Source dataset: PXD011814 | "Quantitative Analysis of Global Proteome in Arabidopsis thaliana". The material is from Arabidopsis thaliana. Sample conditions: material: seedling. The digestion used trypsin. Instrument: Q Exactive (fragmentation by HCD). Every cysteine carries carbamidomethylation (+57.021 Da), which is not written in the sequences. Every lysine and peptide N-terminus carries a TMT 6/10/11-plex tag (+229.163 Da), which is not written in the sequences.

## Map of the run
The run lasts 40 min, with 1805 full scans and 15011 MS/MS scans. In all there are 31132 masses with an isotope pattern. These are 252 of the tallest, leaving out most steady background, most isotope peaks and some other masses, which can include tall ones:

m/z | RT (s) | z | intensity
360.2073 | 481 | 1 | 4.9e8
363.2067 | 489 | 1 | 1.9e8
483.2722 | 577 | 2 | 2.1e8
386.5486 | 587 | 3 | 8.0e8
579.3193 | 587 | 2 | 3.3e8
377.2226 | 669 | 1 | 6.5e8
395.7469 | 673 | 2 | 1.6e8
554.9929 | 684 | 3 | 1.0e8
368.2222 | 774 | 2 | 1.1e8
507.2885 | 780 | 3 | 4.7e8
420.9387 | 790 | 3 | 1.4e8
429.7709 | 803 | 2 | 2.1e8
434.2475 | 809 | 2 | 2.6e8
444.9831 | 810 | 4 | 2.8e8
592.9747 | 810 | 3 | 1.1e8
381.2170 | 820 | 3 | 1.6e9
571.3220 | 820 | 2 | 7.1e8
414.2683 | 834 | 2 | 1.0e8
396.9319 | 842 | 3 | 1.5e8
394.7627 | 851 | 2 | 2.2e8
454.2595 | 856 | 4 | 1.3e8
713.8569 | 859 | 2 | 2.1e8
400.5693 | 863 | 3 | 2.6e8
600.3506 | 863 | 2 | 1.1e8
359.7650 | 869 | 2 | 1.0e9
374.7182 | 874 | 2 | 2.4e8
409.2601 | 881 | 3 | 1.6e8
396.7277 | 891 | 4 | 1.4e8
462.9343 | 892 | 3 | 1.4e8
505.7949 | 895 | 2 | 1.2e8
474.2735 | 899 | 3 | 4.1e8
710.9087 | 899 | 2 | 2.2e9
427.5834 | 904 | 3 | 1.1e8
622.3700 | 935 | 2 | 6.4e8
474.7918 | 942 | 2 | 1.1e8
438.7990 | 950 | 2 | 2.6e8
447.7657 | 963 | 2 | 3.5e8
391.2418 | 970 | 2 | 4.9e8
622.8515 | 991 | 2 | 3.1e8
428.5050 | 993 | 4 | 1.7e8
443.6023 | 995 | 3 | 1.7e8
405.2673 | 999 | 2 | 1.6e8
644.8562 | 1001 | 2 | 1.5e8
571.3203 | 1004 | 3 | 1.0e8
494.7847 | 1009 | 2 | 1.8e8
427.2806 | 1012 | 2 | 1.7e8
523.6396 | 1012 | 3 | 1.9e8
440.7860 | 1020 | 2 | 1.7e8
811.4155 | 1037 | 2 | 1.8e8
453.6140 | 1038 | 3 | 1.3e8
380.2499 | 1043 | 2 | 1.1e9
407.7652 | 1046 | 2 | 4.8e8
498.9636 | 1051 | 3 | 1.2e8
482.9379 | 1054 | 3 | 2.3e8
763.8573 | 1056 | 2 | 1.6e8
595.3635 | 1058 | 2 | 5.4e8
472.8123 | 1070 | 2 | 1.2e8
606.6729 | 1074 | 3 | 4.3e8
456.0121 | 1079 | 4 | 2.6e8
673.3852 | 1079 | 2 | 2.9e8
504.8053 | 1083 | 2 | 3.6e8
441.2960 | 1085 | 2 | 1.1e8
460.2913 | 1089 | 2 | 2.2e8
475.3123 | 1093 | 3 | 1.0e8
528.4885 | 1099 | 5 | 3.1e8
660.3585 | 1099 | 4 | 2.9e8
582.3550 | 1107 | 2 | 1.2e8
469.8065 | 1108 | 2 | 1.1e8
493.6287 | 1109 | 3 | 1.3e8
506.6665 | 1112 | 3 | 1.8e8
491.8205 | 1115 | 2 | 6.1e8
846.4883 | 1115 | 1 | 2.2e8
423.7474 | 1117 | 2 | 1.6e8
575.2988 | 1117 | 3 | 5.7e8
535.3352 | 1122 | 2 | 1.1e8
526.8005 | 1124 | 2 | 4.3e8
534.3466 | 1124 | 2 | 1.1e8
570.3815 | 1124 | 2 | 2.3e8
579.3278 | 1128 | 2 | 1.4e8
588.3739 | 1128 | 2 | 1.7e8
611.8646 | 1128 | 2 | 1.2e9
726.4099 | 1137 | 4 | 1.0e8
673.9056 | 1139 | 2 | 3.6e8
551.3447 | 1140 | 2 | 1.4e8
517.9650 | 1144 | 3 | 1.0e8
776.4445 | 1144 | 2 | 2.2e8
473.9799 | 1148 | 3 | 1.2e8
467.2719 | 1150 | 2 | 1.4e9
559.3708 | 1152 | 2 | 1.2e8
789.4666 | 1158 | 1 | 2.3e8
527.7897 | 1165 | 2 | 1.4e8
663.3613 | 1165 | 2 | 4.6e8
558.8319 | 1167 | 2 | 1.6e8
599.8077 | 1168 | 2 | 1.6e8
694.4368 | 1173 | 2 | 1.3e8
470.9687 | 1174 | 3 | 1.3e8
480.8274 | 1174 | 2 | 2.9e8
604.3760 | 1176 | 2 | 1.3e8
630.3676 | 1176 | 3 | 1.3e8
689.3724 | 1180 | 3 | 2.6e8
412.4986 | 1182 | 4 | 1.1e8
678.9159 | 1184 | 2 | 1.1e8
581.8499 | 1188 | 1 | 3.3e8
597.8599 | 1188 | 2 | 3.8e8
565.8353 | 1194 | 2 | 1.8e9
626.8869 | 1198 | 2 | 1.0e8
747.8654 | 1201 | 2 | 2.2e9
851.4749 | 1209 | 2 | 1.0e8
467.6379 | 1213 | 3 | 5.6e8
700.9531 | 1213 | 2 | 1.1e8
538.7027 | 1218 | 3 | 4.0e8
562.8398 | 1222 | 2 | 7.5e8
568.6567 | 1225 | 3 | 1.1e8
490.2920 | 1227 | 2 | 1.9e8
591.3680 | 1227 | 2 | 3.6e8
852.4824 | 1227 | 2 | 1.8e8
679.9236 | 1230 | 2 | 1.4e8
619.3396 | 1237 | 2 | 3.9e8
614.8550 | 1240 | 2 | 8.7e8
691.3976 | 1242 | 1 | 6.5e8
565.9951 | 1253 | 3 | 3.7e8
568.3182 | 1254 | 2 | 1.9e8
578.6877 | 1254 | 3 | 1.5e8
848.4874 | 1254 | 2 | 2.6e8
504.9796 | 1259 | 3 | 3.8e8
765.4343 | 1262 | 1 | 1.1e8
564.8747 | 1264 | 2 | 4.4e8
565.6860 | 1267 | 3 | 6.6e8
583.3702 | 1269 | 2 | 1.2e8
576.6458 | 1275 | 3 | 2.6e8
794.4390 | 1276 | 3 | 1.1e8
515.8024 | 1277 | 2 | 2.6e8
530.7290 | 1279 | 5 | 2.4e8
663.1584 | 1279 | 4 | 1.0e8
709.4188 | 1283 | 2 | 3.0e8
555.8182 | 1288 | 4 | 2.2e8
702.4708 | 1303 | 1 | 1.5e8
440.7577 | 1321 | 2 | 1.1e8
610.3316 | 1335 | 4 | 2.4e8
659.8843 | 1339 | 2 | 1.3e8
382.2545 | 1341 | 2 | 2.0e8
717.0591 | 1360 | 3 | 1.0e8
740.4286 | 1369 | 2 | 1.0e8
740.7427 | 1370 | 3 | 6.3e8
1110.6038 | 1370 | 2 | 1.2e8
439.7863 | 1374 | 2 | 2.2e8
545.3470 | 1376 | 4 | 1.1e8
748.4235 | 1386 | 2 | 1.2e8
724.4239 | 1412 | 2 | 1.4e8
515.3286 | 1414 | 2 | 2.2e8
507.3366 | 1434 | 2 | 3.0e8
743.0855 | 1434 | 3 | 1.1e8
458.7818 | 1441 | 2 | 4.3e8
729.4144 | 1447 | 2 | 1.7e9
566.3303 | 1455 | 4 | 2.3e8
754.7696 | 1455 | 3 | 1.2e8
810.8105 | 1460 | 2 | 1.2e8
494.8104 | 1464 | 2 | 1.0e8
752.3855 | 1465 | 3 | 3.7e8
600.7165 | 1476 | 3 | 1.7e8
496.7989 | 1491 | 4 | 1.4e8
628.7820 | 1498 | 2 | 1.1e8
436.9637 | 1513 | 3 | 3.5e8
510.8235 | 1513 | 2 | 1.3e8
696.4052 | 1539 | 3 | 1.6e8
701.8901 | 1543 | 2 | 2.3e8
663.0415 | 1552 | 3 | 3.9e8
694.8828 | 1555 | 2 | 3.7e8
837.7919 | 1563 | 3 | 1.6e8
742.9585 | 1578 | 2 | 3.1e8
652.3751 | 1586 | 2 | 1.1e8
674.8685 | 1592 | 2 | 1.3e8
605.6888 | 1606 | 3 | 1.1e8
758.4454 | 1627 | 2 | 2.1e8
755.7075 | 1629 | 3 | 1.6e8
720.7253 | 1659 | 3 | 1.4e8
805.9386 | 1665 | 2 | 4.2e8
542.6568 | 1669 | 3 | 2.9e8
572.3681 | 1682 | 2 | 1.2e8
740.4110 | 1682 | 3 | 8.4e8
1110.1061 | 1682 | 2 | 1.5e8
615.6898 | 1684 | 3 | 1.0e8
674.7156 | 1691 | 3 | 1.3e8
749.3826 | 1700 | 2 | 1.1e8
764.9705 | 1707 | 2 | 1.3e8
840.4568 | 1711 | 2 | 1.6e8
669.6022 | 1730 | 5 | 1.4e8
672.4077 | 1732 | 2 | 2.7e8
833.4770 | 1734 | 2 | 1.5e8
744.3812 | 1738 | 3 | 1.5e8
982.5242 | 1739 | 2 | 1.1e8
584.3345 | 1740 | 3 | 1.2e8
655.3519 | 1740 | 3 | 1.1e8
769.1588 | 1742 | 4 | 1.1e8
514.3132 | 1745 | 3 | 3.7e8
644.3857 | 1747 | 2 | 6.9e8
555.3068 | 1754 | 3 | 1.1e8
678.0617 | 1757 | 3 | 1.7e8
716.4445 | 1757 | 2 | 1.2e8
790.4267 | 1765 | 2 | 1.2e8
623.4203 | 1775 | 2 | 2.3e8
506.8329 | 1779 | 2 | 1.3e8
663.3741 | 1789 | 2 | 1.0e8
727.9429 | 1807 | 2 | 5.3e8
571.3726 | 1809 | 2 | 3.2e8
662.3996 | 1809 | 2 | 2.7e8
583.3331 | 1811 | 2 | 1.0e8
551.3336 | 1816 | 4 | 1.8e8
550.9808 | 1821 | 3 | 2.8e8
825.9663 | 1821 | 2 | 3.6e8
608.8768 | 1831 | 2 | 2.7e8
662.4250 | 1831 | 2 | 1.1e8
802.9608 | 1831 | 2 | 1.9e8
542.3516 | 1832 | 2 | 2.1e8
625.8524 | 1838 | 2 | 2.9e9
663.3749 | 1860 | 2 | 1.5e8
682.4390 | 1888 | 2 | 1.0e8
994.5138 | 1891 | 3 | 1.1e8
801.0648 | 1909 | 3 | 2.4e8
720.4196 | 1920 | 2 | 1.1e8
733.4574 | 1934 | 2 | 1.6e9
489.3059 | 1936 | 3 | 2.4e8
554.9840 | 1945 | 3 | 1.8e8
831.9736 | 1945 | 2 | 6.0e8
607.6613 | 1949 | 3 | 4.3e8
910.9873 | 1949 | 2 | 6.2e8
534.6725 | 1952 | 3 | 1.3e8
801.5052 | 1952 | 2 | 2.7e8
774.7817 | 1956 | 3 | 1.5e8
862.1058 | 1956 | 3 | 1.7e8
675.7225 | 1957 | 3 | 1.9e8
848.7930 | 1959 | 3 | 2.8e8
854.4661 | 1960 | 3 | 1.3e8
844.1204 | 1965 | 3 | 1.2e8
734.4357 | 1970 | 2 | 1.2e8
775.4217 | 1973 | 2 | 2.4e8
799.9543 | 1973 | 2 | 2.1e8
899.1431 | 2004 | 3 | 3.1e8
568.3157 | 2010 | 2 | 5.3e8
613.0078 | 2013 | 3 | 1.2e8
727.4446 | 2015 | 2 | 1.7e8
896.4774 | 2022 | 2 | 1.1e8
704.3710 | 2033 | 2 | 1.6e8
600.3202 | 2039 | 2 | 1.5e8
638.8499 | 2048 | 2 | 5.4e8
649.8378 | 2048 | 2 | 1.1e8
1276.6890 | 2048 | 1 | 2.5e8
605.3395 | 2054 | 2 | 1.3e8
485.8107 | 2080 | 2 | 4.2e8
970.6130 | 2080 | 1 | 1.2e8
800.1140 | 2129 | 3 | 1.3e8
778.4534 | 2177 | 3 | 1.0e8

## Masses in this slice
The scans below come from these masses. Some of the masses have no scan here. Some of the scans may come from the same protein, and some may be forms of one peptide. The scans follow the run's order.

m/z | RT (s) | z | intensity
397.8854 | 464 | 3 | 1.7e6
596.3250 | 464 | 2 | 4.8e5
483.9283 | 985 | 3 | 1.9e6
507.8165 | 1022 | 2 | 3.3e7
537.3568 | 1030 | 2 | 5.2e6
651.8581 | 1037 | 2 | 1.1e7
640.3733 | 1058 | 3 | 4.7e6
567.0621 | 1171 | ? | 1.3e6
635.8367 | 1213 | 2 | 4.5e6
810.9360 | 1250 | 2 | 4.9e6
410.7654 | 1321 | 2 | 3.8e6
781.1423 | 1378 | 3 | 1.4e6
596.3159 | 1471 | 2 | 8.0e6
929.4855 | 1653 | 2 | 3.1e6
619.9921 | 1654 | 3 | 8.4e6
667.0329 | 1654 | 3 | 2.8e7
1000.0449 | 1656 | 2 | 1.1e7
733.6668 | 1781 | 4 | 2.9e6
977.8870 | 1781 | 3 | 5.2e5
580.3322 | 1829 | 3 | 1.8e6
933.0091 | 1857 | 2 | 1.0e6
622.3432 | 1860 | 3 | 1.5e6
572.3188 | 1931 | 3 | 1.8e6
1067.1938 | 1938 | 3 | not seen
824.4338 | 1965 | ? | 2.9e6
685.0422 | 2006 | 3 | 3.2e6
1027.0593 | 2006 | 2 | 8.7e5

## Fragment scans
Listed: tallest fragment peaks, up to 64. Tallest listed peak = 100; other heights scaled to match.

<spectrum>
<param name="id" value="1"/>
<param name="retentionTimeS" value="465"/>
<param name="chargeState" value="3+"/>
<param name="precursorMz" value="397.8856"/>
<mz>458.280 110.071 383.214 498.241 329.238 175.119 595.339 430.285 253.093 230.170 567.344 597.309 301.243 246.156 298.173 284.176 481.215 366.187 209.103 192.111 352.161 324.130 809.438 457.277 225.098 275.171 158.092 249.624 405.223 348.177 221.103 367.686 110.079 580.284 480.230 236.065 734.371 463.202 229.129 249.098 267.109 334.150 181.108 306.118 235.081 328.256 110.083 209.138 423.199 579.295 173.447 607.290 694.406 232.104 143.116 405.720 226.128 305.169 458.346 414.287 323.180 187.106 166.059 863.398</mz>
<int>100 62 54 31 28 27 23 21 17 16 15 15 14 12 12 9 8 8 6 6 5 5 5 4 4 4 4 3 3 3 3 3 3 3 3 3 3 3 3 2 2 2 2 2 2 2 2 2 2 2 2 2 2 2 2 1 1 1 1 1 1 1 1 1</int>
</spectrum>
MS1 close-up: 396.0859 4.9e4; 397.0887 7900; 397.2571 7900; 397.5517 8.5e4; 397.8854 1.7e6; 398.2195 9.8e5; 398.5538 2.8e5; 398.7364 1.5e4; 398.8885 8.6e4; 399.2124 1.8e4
Best hit: VEHVDHAR (99%)
Explained peaks:
110.07,imm. H
158.09,y1-NH3
175.12,y1
181.11,internal HA-CO
192.11,y3(2+)
209.10,internal HA
225.10,internal DH-CO
229.13,y2-NH3
230.17,tag ion
246.16,y2
249.10,internal EH-H2O
249.62,y4(2+)
253.09,internal DH
267.11,internal EH
298.17,b3(2+)
301.24,a1
324.13,internal DHA
329.24,b1
352.16,internal HVD
366.19,y3-NH3
367.69,y6(2+)
383.21,y3
405.22,b5(2+)
423.20,internal VDHA
430.29,a2
458.28,b2
480.23,y4-H2O
481.22,y4-NH3
498.24,y4
567.34,a3
579.30,y5-H2O
580.28,y5-NH3
595.34,b3
597.31,y5
694.41,b4
734.37,y6
809.44,b5

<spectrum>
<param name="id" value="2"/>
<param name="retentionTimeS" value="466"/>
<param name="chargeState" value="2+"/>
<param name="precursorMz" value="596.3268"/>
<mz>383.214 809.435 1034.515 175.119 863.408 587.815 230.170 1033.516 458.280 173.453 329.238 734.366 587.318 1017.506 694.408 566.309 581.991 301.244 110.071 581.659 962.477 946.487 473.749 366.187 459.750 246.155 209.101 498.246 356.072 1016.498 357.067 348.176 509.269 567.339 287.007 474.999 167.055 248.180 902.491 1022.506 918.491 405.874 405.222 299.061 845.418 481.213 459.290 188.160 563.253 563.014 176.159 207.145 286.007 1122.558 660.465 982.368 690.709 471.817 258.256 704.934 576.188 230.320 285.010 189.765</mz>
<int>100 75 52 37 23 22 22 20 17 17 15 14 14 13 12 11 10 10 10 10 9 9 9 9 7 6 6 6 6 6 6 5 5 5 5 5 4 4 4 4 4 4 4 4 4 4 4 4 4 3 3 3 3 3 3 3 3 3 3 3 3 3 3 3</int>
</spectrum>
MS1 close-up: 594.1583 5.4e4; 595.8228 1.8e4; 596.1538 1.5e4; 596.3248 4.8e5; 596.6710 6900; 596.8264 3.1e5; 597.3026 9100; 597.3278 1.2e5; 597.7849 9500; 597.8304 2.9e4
Same neutral mass as scan 1, at another charge and at about the same time. The peaks in common include that scan's b4, b5, b5(2+), y1, y2, y3, y4 and y6.
Best hit: VEHVDHAR (99%)
Explained peaks:
110.07,imm. H
175.12,y1
209.10,internal HA
230.17,tag ion
246.16,y2
301.24,a1
329.24,b1
366.19,y3-NH3
383.21,y3
405.22,b5(2+)
458.28,b2
473.75,b6(2+)
481.21,y4-NH3
498.25,y4
509.27,b7(2+)
567.34,a3
587.32,precursor-H2O(2+)
587.82,precursor-NH3(2+)
694.41,b4
734.37,y6
809.44,b5
863.41,y7
918.49,a6
946.49,b6

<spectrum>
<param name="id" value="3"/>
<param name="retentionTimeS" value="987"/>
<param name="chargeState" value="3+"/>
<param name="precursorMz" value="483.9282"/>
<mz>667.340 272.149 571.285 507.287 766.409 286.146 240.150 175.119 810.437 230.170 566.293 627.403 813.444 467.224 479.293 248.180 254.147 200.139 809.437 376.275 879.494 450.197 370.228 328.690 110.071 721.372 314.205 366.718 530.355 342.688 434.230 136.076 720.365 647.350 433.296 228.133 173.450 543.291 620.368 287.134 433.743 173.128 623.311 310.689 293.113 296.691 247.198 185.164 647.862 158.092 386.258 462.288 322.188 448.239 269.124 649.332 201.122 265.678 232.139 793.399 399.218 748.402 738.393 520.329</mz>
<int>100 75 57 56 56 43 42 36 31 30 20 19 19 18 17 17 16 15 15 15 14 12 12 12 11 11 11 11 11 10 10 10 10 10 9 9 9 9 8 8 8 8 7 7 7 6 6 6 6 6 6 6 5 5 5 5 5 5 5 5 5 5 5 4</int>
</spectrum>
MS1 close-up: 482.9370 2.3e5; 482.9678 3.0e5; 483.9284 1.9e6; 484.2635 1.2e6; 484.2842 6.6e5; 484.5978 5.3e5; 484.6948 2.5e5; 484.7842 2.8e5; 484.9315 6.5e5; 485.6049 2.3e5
Best hit: M[Oxidation]GHLVTVYER (99%)
Explained peaks:
110.07,imm. H
136.08,imm. Y
158.09,y1-NH3
173.13,internal VT-CO
175.12,y1
201.12,internal VT
230.17,tag ion
286.15,b3(2+)
287.13,y2-NH3
293.11,internal YE
314.21,internal LVT
342.69,b4(2+)
370.23,b2-CH4SO
433.74,b6-H2O(2+)
434.23,b2
450.20,y3-NH3
467.22,y3
507.29,b3-CH4SO
543.29,a3
566.29,y4
571.29,b3
620.37,b4-CH4SO
649.33,y5-H2O
667.34,y5
748.40,y6-H2O
766.41,y6
879.49,y7

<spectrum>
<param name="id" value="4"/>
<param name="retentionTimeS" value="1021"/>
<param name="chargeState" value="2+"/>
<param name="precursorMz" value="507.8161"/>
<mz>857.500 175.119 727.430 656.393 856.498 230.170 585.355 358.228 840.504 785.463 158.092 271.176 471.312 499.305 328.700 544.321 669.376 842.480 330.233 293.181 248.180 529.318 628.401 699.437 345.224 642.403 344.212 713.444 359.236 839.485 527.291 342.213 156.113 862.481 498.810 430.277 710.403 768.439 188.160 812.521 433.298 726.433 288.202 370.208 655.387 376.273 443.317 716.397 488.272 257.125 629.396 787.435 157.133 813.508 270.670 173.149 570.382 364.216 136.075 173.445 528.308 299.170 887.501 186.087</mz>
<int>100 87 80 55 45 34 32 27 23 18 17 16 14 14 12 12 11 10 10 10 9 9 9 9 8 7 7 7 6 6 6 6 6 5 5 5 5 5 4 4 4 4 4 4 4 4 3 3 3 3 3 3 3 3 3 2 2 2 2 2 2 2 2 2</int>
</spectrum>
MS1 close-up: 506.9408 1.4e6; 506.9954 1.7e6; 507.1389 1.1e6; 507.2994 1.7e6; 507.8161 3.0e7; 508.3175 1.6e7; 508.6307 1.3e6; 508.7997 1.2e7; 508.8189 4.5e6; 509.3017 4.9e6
Best hit: QINAALR (99%)
Explained peaks:
158.09,y1-NH3
175.12,y1
186.09,internal NA
230.17,tag ion
257.13,internal NAA
271.18,y2-NH3
288.20,y2
299.17,internal INA
330.23,a1
342.21,y3-NH3
358.23,b1
359.24,y3
370.21,internal INAA
430.28,y4
443.32,a2
471.31,b2
498.81,precursor-H2O(2+)
499.31,precursor-NH3(2+)
527.29,y5-NH3
544.32,y5
585.36,b3
628.40,a4
656.39,b4
699.44,a5
710.40,b5-NH3
727.43,b5
Another precursor seems to contribute: AVELAER, 2+, precursor 508.80. Ions: b3 529.32, b4 642.40, b5 713.44, y6 716.40, b6 842.48

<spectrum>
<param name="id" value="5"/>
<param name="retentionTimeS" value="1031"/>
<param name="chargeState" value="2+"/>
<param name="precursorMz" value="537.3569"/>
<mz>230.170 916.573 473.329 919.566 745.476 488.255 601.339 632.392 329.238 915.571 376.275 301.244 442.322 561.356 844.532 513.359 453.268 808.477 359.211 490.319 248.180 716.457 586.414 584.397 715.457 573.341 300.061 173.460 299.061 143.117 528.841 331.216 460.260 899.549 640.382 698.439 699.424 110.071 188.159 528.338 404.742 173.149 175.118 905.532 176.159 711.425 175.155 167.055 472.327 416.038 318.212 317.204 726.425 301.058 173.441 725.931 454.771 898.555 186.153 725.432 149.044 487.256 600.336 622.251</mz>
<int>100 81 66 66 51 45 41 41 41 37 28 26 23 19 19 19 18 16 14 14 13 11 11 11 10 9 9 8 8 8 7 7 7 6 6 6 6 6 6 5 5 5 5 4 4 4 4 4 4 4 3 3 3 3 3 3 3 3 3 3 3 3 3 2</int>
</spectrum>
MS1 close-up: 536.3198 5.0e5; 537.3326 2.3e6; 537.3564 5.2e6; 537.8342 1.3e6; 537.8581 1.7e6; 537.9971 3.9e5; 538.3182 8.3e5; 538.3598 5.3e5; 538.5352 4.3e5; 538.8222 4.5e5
Best hit: VLAGAGK (50%); VLAAGGK (25%)
Two adjacent residues could be the other way round.
Explained peaks for the leading candidate:
230.17,tag ion
301.24,a1
329.24,b1
376.28,y1
442.32,b2
513.36,b3
528.84,precursor-NH3(2+)
561.36,y4
632.39,y5
698.44,b6
745.48,y6

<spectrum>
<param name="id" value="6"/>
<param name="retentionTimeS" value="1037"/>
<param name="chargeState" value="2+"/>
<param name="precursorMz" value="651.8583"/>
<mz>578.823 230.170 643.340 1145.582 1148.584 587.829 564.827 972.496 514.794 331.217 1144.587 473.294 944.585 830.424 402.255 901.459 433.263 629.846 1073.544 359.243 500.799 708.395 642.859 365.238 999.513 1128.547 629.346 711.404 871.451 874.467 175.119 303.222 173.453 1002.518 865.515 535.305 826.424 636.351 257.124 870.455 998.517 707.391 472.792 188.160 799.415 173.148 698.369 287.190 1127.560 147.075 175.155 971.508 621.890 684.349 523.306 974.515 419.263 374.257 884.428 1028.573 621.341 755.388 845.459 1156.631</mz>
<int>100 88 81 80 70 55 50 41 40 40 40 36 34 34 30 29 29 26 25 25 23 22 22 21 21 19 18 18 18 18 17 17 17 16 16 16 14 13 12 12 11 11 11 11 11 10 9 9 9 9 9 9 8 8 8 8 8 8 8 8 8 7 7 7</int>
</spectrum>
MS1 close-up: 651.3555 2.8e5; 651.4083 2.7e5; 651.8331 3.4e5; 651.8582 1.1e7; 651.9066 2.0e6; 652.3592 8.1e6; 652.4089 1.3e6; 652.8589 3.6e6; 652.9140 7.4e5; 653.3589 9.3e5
Best hit: unidentified

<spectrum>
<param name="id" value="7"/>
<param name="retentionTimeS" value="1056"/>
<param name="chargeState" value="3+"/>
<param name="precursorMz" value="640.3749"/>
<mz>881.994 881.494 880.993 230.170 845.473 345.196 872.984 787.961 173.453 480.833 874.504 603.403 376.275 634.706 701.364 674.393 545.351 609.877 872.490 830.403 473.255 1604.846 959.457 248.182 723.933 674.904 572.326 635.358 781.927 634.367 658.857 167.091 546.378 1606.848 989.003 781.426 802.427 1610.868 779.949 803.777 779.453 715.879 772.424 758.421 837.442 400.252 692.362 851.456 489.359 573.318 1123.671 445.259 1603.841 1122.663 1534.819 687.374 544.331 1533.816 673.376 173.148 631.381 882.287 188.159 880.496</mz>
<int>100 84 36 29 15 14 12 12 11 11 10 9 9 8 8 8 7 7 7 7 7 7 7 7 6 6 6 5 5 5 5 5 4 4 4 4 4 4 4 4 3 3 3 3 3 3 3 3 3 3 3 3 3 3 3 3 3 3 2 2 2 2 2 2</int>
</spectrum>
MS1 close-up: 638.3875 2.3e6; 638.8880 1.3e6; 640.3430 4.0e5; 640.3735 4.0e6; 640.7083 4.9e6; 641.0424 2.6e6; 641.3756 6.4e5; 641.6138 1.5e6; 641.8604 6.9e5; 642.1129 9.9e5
Best hit: DQVEEEKGGLK (99%)
Explained peaks:
230.17,tag ion
345.20,b1
376.28,y1
445.26,a2
473.26,b2
480.83,y5(2+)
489.36,y2
544.33,a3
545.35,y6(2+)
546.38,y3
572.33,b3
603.40,y4
609.88,y7(2+)
634.37,precursor-H2O(3+)
634.71,precursor-NH3(3+)
658.86,b7(2+)
674.39,y8(2+)
687.37,b8(2+)
701.36,b4
715.88,b9(2+)
723.93,y9(2+)
772.42,b10(2+)
779.45,y10-NH3(2+)
779.95,y10-NH3(2+) 13C
787.96,y10(2+)
830.40,b5
959.46,b6

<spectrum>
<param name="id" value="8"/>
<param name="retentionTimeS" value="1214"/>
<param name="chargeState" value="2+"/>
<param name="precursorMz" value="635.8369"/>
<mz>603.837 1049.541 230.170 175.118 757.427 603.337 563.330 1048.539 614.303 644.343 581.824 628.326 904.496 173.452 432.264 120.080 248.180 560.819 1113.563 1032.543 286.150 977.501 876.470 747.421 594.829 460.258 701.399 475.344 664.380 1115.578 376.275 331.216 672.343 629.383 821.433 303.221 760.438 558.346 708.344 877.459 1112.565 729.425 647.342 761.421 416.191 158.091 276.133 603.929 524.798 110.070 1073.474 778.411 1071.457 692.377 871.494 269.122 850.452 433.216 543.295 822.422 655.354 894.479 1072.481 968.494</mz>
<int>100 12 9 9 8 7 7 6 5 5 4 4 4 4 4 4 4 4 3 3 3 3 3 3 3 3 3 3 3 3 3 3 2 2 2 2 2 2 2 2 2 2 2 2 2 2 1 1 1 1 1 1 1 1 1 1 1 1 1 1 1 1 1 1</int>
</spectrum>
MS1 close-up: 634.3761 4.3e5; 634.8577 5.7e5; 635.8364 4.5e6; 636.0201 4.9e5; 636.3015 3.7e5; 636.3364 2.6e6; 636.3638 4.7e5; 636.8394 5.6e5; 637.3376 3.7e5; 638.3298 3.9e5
Best hit: TEM[Oxidation]TLFQR (99%)
Explained peaks:
120.08,imm. F
158.09,y1-NH3
175.12,y1
230.17,tag ion
286.15,y2-NH3
303.22,a1
331.22,b1
432.26,a2
433.22,y3-NH3
460.26,b2
543.30,b3-CH4SO
563.33,y4
603.84,precursor-CH4SO(2+)
644.34,b4-CH4SO
647.34,y5-NH3
664.38,y5
708.34,b4
757.43,b5-CH4SO
821.43,b5
904.50,b6-CH4SO
968.49,b6

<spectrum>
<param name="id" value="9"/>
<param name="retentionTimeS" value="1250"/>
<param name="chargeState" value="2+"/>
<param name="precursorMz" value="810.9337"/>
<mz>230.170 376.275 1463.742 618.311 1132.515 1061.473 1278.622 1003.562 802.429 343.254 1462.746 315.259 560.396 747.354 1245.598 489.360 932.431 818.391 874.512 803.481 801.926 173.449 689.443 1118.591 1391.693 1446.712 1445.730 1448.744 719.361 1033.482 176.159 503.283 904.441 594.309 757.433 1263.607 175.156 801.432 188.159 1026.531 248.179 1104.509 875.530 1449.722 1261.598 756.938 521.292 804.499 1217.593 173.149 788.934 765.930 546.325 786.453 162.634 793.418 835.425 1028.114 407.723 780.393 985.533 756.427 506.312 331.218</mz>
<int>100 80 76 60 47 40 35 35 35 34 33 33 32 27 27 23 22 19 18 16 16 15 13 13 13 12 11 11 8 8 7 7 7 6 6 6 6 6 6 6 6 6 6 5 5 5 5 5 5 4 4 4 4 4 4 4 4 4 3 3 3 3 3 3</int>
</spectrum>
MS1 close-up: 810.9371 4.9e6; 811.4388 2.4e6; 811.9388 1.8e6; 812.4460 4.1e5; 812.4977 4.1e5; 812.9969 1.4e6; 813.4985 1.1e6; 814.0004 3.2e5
Best hit: ICDEANEAIK (99%)
Explained peaks:
230.17,tag ion
315.26,a1
343.25,b1
376.28,y1
489.36,y2
503.28,b2
560.40,y3
618.31,b3
689.44,y4
719.36,a4
747.35,b4
786.45,y5-NH3
801.93,precursor-H2O(2+)
802.43,precursor-NH3(2+)
803.48,y5
818.39,b5
874.51,y6
904.44,a6
932.43,b6
1003.56,y7
1033.48,a7
1061.47,b7
1118.59,y8
1132.52,b8
1245.60,b9
1261.60,y9-NH3
1278.62,y9

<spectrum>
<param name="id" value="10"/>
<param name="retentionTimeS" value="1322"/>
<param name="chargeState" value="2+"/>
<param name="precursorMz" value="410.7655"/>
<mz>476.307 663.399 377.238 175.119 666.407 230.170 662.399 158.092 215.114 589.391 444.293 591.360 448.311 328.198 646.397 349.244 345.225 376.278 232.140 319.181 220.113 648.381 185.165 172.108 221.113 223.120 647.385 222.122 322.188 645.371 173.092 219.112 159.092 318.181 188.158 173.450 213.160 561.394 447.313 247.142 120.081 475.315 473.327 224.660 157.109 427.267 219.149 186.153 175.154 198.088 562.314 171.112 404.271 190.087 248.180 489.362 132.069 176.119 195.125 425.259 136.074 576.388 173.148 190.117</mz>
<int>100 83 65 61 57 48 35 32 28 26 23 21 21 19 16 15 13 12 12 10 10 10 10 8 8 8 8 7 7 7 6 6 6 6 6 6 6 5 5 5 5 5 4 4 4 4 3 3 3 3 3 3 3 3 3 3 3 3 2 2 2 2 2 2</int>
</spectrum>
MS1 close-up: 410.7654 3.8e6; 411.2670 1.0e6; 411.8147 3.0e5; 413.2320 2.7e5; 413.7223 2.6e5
Best hit: not identified

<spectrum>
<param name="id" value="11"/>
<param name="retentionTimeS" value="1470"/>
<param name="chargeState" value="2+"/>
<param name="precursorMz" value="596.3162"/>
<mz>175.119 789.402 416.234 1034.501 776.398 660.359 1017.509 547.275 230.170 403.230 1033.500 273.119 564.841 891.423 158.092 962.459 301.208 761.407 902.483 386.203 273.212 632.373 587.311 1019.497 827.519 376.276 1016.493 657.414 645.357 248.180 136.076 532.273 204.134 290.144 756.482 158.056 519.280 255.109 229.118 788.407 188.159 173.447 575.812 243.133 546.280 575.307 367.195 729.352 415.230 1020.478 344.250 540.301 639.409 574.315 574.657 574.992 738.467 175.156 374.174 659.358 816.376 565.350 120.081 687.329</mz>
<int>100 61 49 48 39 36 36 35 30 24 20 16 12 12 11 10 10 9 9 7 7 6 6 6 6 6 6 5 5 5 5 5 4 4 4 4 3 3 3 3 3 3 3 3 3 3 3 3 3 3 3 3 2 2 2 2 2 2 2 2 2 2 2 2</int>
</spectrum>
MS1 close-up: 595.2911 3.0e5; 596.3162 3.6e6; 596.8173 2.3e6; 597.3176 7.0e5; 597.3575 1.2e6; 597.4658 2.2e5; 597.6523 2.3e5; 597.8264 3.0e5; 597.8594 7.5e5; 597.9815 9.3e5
Best hit: ADMLELDR (99%)
Explained peaks:
158.09,y1-NH3
175.12,y1
229.12,internal LD
230.17,tag ion
243.13,internal LE
273.12,y2-NH3
273.21,a1
290.14,y2
301.21,b1
374.17,internal MLE
386.20,y3-NH3
403.23,y3
416.23,b2
519.28,a3
532.27,y4
547.28,b3
587.31,precursor-H2O(2+)
645.36,y5
660.36,b4
761.41,a5
776.40,y6
789.40,b5
891.42,y7
902.48,b6
1017.51,b7

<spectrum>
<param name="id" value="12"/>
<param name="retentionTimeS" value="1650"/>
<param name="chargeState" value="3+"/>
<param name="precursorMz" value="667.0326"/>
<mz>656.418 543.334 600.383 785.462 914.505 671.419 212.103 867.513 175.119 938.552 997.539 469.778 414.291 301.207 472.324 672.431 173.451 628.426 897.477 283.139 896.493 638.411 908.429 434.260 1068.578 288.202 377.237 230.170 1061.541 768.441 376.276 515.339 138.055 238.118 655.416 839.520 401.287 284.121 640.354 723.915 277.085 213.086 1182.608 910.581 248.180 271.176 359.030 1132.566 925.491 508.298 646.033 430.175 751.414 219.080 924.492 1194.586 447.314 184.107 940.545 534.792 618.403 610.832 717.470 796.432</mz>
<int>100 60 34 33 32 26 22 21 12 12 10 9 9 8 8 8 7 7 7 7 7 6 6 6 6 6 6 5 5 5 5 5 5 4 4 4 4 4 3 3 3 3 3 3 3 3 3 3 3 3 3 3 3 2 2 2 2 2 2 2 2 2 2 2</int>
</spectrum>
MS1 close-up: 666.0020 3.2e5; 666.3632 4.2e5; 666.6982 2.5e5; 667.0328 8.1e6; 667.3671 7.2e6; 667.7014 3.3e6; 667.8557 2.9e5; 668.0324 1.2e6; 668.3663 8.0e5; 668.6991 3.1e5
Best hit: AIELPNAM[Oxidation]ENAGAALIR (99%)
Explained peaks:
175.12,y1
184.11,internal PN-CO
212.10,internal PN
219.08,internal AM[Oxidation]
230.17,tag ion
271.18,y2-NH3
277.09,internal M[Oxidation]E
283.14,internal PNA
288.20,y2
301.21,b1
401.29,y3
414.29,b2
430.18,internal PNAM[Oxidation]
472.32,y4
515.34,a3
543.33,b3
600.38,y6
628.43,a4
638.41,b4-H2O
656.42,b4
671.42,y7
768.44,y8-NH3
785.46,y8
839.52,a6
867.51,b6
896.49,y9-H2O
897.48,y9-NH3
914.51,y9
938.55,b7
997.54,y10-CH4SO
1061.54,y10
1068.58,y11-CH4SO

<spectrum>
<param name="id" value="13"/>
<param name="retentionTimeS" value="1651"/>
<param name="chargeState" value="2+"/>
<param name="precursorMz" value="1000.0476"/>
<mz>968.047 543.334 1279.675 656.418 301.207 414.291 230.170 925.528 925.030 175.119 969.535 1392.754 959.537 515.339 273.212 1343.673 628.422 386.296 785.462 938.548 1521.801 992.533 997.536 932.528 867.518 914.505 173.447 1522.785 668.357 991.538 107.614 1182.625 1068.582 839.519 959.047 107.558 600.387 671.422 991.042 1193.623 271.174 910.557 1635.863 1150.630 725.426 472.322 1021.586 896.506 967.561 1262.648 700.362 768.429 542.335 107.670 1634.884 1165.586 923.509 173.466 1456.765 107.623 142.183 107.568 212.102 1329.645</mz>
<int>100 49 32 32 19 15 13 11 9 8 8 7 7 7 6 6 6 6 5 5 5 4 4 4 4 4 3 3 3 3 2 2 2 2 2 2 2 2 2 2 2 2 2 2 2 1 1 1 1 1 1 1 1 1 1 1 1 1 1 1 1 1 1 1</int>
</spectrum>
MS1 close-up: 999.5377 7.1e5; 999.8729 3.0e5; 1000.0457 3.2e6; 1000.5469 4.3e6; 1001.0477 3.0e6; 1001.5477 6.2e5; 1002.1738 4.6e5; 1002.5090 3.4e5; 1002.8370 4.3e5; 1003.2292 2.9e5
The same neutral mass as scan 12, at another charge and at about the same time. The peaks in common include that scan's b6, b7, y1, y4, y6, y7, y8 and y9.
Best hit: AIELPNAM[Oxidation]ENAGAALIR (99%)
Explained peaks:
175.12,y1
212.10,internal PN
230.17,tag ion
271.17,y2-NH3
273.21,a1
301.21,b1
386.30,a2
414.29,b2
472.32,y4
515.34,a3
543.33,b3
600.39,y6
628.42,a4
656.42,b4
671.42,y7
768.43,y8-NH3
785.46,y8
839.52,a6
867.52,b6
910.56,a7
914.51,y9
938.55,b7
968.05,precursor-CH4SO(2+)
991.04,precursor-H2O(2+)
991.54,precursor-NH3(2+)
997.54,y10-CH4SO
1021.59,b8-CH4SO
1068.58,y11-CH4SO
1150.63,b9-CH4SO
1182.63,y12-CH4SO
1279.68,y13-CH4SO
1343.67,y13
1392.75,y14-CH4SO
1456.77,y14
1521.80,y15-CH4SO
1634.88,y16-CH4SO

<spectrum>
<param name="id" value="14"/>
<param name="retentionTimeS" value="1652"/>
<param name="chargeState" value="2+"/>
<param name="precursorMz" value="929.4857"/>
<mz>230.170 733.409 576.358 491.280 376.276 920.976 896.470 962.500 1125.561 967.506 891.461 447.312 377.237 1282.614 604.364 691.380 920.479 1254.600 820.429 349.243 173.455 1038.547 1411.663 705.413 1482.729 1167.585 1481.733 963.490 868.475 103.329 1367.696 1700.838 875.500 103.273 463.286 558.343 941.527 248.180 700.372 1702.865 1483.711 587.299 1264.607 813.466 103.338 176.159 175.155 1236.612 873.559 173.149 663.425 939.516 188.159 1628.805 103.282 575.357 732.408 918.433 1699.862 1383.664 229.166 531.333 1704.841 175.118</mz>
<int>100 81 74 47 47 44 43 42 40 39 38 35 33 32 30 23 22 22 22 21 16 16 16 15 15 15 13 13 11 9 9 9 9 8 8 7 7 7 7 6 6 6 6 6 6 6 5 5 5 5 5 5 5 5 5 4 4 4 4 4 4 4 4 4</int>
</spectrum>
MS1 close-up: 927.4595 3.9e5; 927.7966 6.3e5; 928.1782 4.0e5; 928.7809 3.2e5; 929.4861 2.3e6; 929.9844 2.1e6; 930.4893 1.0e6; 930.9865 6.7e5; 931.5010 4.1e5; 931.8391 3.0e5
Best hit: FNLEYAAEDEAK (99%)
Explained peaks:
230.17,tag ion
349.24,a1
376.28,y1
377.24,b1
447.31,y2
463.29,a2
491.28,b2
558.34,y3-H2O
576.36,y3
604.36,b3
691.38,y4
705.41,a4
733.41,b4
820.43,y5
868.48,a5
891.46,y6
896.47,b5
920.48,precursor-H2O(2+)
920.98,precursor-NH3(2+)
939.52,a6
962.50,y7
967.51,b6
1038.55,b7
1125.56,y8
1167.59,b8
1254.60,y9
1264.61,b9-H2O
1282.61,b9
1367.70,y10
1383.66,a10
1411.66,b10
1481.73,y11
1482.73,y11 13C

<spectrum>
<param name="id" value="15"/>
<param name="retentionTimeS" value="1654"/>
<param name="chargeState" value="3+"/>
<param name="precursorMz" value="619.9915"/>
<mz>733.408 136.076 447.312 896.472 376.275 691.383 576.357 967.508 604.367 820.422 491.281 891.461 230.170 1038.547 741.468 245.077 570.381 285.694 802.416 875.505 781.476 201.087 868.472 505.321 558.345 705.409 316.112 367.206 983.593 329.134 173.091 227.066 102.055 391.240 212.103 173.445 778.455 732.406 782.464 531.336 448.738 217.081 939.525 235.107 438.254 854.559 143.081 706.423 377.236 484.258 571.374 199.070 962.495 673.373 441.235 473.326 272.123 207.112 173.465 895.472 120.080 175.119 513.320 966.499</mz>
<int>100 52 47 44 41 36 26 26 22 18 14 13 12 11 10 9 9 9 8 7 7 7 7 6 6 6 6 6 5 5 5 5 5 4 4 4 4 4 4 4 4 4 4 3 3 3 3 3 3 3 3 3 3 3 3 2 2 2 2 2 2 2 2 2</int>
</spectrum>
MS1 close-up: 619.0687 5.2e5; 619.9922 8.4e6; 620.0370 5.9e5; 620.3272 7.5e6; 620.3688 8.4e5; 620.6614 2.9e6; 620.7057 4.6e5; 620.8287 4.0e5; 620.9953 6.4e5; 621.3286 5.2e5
Same neutral mass as scan 14, at another charge and at about the same time. Recurring here: that scan's b7, y1, y2, y3, y4, y5, y6 and y7.
Best hit: FNLEYAAEDEAK (99%)
Explained peaks:
102.06,imm. E
120.08,imm. F
136.08,imm. Y
143.08,internal AA
173.09,internal AE-CO
201.09,internal AE
207.11,internal YA-CO
217.08,internal ED-CO
227.07,internal ED-H2O
230.17,tag ion
235.11,internal YA
245.08,internal ED
272.12,internal AAE
316.11,internal AED
376.28,y1
377.24,b1
447.31,y2
491.28,b2
558.35,y3-H2O
576.36,y3
604.37,b3
673.37,y4-H2O
691.38,y4
705.41,a4
733.41,b4
802.42,y5-H2O
820.42,y5
868.47,a5
891.46,y6
896.47,b5
962.50,y7
967.51,b6
1038.55,b7
Another precursor seems to contribute: ITSPLLEPSSVEK, 3+, precursor 620.04. Ions: y2 505.32, b3 531.34, b5 741.47, y5 778.46, b6 854.56, y6 875.51, b7 983.59

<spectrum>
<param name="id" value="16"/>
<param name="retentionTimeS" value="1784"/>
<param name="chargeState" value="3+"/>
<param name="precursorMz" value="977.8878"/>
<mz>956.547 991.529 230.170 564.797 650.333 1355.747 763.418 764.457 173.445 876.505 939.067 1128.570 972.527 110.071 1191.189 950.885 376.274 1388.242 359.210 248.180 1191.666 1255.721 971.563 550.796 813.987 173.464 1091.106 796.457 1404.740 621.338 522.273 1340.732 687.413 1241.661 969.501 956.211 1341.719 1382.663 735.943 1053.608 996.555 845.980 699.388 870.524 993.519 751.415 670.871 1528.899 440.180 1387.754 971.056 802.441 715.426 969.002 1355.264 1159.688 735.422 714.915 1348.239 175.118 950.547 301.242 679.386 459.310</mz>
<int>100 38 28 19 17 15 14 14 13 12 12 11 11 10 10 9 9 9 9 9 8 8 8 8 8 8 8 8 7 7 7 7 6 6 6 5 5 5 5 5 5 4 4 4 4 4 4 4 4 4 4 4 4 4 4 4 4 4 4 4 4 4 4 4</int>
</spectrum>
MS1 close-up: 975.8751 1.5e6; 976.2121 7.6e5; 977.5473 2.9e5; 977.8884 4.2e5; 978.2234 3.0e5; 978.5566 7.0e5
Best hit: EYQIIDHLVGPTLKDEVM[Oxidation]K (99%)
Explained peaks:
110.07,imm. H
230.17,tag ion
359.21,b1
376.27,y1
459.31,y2-CH4SO
522.27,b2
564.80,b7(2+)
621.34,b8(2+)
650.33,b3
670.87,b9(2+)
699.39,b10(2+)
735.42,a4
751.42,y4
763.42,b4
764.46,y10-CH4SO(2+)
796.46,y10(2+)
813.99,y11-CH4SO(2+)
845.98,y11(2+)
876.51,b5
939.07,y13-CH4SO(2+)
956.55,precursor-CH4SO(3+)
971.06,y13(2+)
971.56,y13(2+) 13C
991.53,b6
1091.11,b15(2+)
1128.57,b7
1241.66,b8
1340.73,b9

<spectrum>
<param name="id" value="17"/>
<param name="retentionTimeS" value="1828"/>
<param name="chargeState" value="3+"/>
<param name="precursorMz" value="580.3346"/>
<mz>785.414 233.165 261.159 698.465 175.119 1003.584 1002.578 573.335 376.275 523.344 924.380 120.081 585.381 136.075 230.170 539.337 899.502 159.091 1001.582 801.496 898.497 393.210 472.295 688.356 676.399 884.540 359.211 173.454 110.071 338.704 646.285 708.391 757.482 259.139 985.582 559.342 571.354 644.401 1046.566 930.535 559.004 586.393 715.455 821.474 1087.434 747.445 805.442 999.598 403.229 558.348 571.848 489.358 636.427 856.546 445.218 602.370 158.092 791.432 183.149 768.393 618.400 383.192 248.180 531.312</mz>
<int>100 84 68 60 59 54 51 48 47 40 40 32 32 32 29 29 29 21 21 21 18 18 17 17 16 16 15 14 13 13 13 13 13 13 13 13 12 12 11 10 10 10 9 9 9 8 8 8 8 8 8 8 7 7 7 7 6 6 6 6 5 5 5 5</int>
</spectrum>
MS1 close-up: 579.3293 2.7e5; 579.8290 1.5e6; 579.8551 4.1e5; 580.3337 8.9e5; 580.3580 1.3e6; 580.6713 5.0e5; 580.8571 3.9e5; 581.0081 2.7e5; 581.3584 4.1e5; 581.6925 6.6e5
Best hit: M[Oxidation]FAILLEHYK (98%)
Explained peaks:
110.07,imm. H
120.08,imm. F
136.08,imm. Y
230.17,tag ion
338.70,y3(2+)
376.28,y1
403.23,y4(2+)
531.31,b3-CH4SO
539.34,y2
559.00,precursor-CH4SO(3+)
559.34,precursor-CH4SO(3+) 13C
644.40,b4-CH4SO
676.40,y3
708.39,b4
757.48,b5-CH4SO
805.44,y4
821.47,b5

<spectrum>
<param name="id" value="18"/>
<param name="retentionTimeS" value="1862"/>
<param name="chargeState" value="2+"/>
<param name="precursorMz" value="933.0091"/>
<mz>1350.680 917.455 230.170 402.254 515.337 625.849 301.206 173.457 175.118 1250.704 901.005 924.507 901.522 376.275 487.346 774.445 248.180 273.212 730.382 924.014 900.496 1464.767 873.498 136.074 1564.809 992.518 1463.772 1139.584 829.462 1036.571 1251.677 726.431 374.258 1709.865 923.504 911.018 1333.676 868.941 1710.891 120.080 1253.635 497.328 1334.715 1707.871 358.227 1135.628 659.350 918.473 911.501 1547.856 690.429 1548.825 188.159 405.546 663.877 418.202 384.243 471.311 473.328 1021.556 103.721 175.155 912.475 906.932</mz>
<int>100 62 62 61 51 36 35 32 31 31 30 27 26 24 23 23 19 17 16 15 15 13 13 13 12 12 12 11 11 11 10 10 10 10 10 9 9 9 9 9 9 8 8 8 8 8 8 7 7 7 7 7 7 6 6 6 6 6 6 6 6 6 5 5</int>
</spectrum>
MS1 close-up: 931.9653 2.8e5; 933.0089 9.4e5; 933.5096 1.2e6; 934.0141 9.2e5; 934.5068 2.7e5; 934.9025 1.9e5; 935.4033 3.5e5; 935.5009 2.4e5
Best hit: ATLPNFYVAAGIGGER (99%)
Explained peaks:
120.08,imm. F
136.07,imm. Y
175.12,y1
230.17,tag ion
273.21,a1
301.21,b1
374.26,a2
384.24,b2-H2O
402.25,b2
418.20,y4
487.35,a3
497.33,b3-H2O
515.34,b3
659.35,y7
726.43,b5
730.38,y8
829.46,y9
873.50,b6
924.01,precursor-H2O(2+)
924.51,precursor-NH3(2+)
992.52,y10
1036.57,b7
1135.63,b8
1139.58,y11
1253.64,y12
1333.68,y13-NH3
1334.72,b11
1350.68,y13
1463.77,y14
1464.77,y14 13C
1564.81,y15

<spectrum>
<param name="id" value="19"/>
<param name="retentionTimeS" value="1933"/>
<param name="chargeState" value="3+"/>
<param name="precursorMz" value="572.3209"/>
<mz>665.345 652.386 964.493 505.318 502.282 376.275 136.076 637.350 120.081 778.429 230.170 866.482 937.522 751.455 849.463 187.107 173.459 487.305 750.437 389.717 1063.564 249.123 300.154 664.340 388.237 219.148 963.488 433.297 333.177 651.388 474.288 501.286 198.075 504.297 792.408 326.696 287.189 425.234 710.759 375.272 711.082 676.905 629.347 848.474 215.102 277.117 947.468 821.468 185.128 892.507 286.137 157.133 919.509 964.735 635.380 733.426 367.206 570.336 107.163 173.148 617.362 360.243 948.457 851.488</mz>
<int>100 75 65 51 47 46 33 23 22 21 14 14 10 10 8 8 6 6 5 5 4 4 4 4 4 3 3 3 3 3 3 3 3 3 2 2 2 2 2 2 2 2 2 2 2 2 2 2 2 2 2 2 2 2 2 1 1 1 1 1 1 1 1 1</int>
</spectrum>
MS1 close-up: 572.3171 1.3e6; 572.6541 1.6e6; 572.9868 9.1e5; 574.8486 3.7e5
Best hit: SGLTFNDVEFK (35%); SGLTFNDVFEK (10%)
Two adjacent residues could be the other way round.
Explained peaks for the leading candidate:
120.08,imm. F
230.17,tag ion
326.70,y3(2+)
376.28,y1
425.23,y5-NH3(2+)
487.31,b3
652.39,y3
751.46,y4
821.47,a6
848.47,y5-H2O
849.46,b6
866.48,y5
947.47,b7-NH3
963.49,y6-NH3
964.49,b7
1063.56,b8

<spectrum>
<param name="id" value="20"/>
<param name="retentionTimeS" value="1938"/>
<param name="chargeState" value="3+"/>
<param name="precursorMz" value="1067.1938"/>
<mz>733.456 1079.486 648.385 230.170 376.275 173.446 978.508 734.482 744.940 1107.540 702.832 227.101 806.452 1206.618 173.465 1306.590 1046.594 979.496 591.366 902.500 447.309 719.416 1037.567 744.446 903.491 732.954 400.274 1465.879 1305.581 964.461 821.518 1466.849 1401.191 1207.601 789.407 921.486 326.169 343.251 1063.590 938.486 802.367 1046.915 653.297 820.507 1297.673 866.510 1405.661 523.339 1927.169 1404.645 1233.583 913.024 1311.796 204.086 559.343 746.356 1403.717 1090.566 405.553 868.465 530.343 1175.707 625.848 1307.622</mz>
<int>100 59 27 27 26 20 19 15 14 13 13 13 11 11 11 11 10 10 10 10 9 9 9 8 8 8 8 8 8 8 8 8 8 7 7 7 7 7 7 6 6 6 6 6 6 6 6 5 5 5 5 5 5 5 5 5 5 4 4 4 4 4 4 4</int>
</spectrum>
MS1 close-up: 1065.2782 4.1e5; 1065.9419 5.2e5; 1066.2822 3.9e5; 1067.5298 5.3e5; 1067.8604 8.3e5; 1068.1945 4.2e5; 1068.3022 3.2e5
Best hit: LADCSSTDPEVSEIFIVEGDSAGGSAK (99%)
Explained peaks:
230.17,tag ion
326.17,internal PEV
343.25,b1
376.28,y1
447.31,y2
591.37,y4
648.39,y5
719.42,y6
806.45,y7
903.49,y8-H2O
921.49,y8
964.46,b7
978.51,y9
1079.49,b8
1107.54,y10
1206.62,y11
1305.58,b10
1306.59,b10 13C
1404.65,b11

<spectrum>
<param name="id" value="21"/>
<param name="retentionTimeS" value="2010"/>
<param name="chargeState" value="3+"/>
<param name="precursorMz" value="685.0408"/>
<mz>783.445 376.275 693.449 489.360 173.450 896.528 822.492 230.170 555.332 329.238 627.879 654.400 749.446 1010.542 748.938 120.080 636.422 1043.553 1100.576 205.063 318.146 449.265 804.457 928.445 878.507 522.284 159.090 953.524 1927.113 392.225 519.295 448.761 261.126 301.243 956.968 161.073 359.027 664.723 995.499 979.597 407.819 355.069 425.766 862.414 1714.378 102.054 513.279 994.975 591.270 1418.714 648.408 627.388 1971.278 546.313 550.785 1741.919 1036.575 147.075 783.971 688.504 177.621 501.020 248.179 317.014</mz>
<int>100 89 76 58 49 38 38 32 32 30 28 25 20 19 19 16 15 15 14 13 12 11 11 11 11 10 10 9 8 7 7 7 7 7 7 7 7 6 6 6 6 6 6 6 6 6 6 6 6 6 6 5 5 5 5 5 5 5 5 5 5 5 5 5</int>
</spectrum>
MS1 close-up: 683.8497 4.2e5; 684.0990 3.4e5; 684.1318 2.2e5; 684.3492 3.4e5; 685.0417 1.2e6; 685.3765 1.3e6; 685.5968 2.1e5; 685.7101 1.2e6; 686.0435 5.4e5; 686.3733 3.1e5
Best hit: VPEVELM[Oxidation]GMEGFIK (99%)
Explained peaks:
102.05,imm. E
120.08,imm. F
205.06,internal M[Oxidation]G
230.17,tag ion
261.13,internal LM[Oxidation]
301.24,a1
318.15,internal LM[Oxidation]G
329.24,b1
376.28,y1
489.36,y2
555.33,b3
636.42,y3
654.40,b4
693.45,y4
783.45,b5
822.49,y5
878.51,b6-H2O
896.53,b6
953.52,y6
1010.54,y7
1043.55,b7
1100.58,b8

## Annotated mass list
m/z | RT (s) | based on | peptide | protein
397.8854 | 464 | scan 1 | VEHVDHAR | MDAR2 (or a close relative)
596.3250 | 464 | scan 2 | VEHVDHAR | MDAR2 (or a close relative)
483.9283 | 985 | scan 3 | M[Oxidation]GHLVTVYER | GLT1
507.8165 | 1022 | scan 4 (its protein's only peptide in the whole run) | QINAALR | FLU (rests on one peptide)
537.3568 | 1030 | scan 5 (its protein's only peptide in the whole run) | VLAGAGK (uncertain) | BRR2A, if the peptide is right (rests on one peptide)
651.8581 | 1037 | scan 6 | no label | -
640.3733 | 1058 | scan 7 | DQVEEEKGGLK | MDAR2
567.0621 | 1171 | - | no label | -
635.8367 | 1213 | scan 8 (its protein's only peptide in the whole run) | TEM[Oxidation]TLFQR | VDE1 (rests on one peptide)
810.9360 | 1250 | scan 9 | ICDEANEAIK | GLT1
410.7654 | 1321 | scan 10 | no label | -
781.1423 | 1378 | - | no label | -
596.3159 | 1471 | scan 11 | ADMLELDR | GLT1
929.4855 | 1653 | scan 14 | FNLEYAAEDEAK | THRRS
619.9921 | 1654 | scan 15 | FNLEYAAEDEAK | THRRS
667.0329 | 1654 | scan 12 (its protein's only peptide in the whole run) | AIELPNAM[Oxidation]ENAGAALIR | CPN60A1 (rests on one peptide)
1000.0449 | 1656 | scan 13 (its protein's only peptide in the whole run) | AIELPNAM[Oxidation]ENAGAALIR | CPN60A1 (rests on one peptide)
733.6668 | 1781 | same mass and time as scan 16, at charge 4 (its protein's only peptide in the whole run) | EYQIIDHLVGPTLKDEVM[Oxidation]K | RPS2B (or a close relative) (rests on one peptide)
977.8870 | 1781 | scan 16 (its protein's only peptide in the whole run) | EYQIIDHLVGPTLKDEVM[Oxidation]K | RPS2B (or a close relative) (rests on one peptide)
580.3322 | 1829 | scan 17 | M[Oxidation]FAILLEHYK | THRRS (or a close relative)
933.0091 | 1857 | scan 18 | ATLPNFYVAAGIGGER | MDAR2
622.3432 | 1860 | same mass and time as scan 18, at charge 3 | ATLPNFYVAAGIGGER | MDAR2
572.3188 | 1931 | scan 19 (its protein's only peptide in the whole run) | SGLTFNDVEFK (only a guess) | ADP-ribosyl cyclase/cyclic ADP-ribose hydrolase (A0A346XQF7), if the peptide is right (rests on one peptide)
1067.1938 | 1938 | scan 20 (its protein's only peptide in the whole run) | LADCSSTDPEVSEIFIVEGDSAGGSAK | GYRBM (rests on one peptide)
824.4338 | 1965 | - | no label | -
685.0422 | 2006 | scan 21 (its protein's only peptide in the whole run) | VPEVELM[Oxidation]GMEGFIK | FTRA2 (rests on one peptide)
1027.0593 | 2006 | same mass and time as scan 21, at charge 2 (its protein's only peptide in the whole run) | VPEVELM[Oxidation]GMEGFIK | FTRA2 (rests on one peptide)

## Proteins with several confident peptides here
- Scans 1, 2, 7 and 18: 3 peptides of Monodehydroascorbate reductase 2 (MDAR2, Q93WJ8). These scans cover residues 62-77, 271-281 and 313-320 of its 435 residues. 1 of the peptides could also come from a close relative.
- Scans 3, 9 and 11: 3 peptides of Glutamate synthase 1 [NADH], chloroplastic (GLT1, Q9LV03). These scans cover residues 734-743, 1327-1334 and 1867-1876 of its 2208 residues.
- Scans 14, 15 and 17: 2 peptides of Threonine--tRNA ligase, mitochondrial 1 (THRRS, O04630). These scans cover residues 565-576 and 594-603 of its 709 residues. 1 of the peptides could also come from a close relative.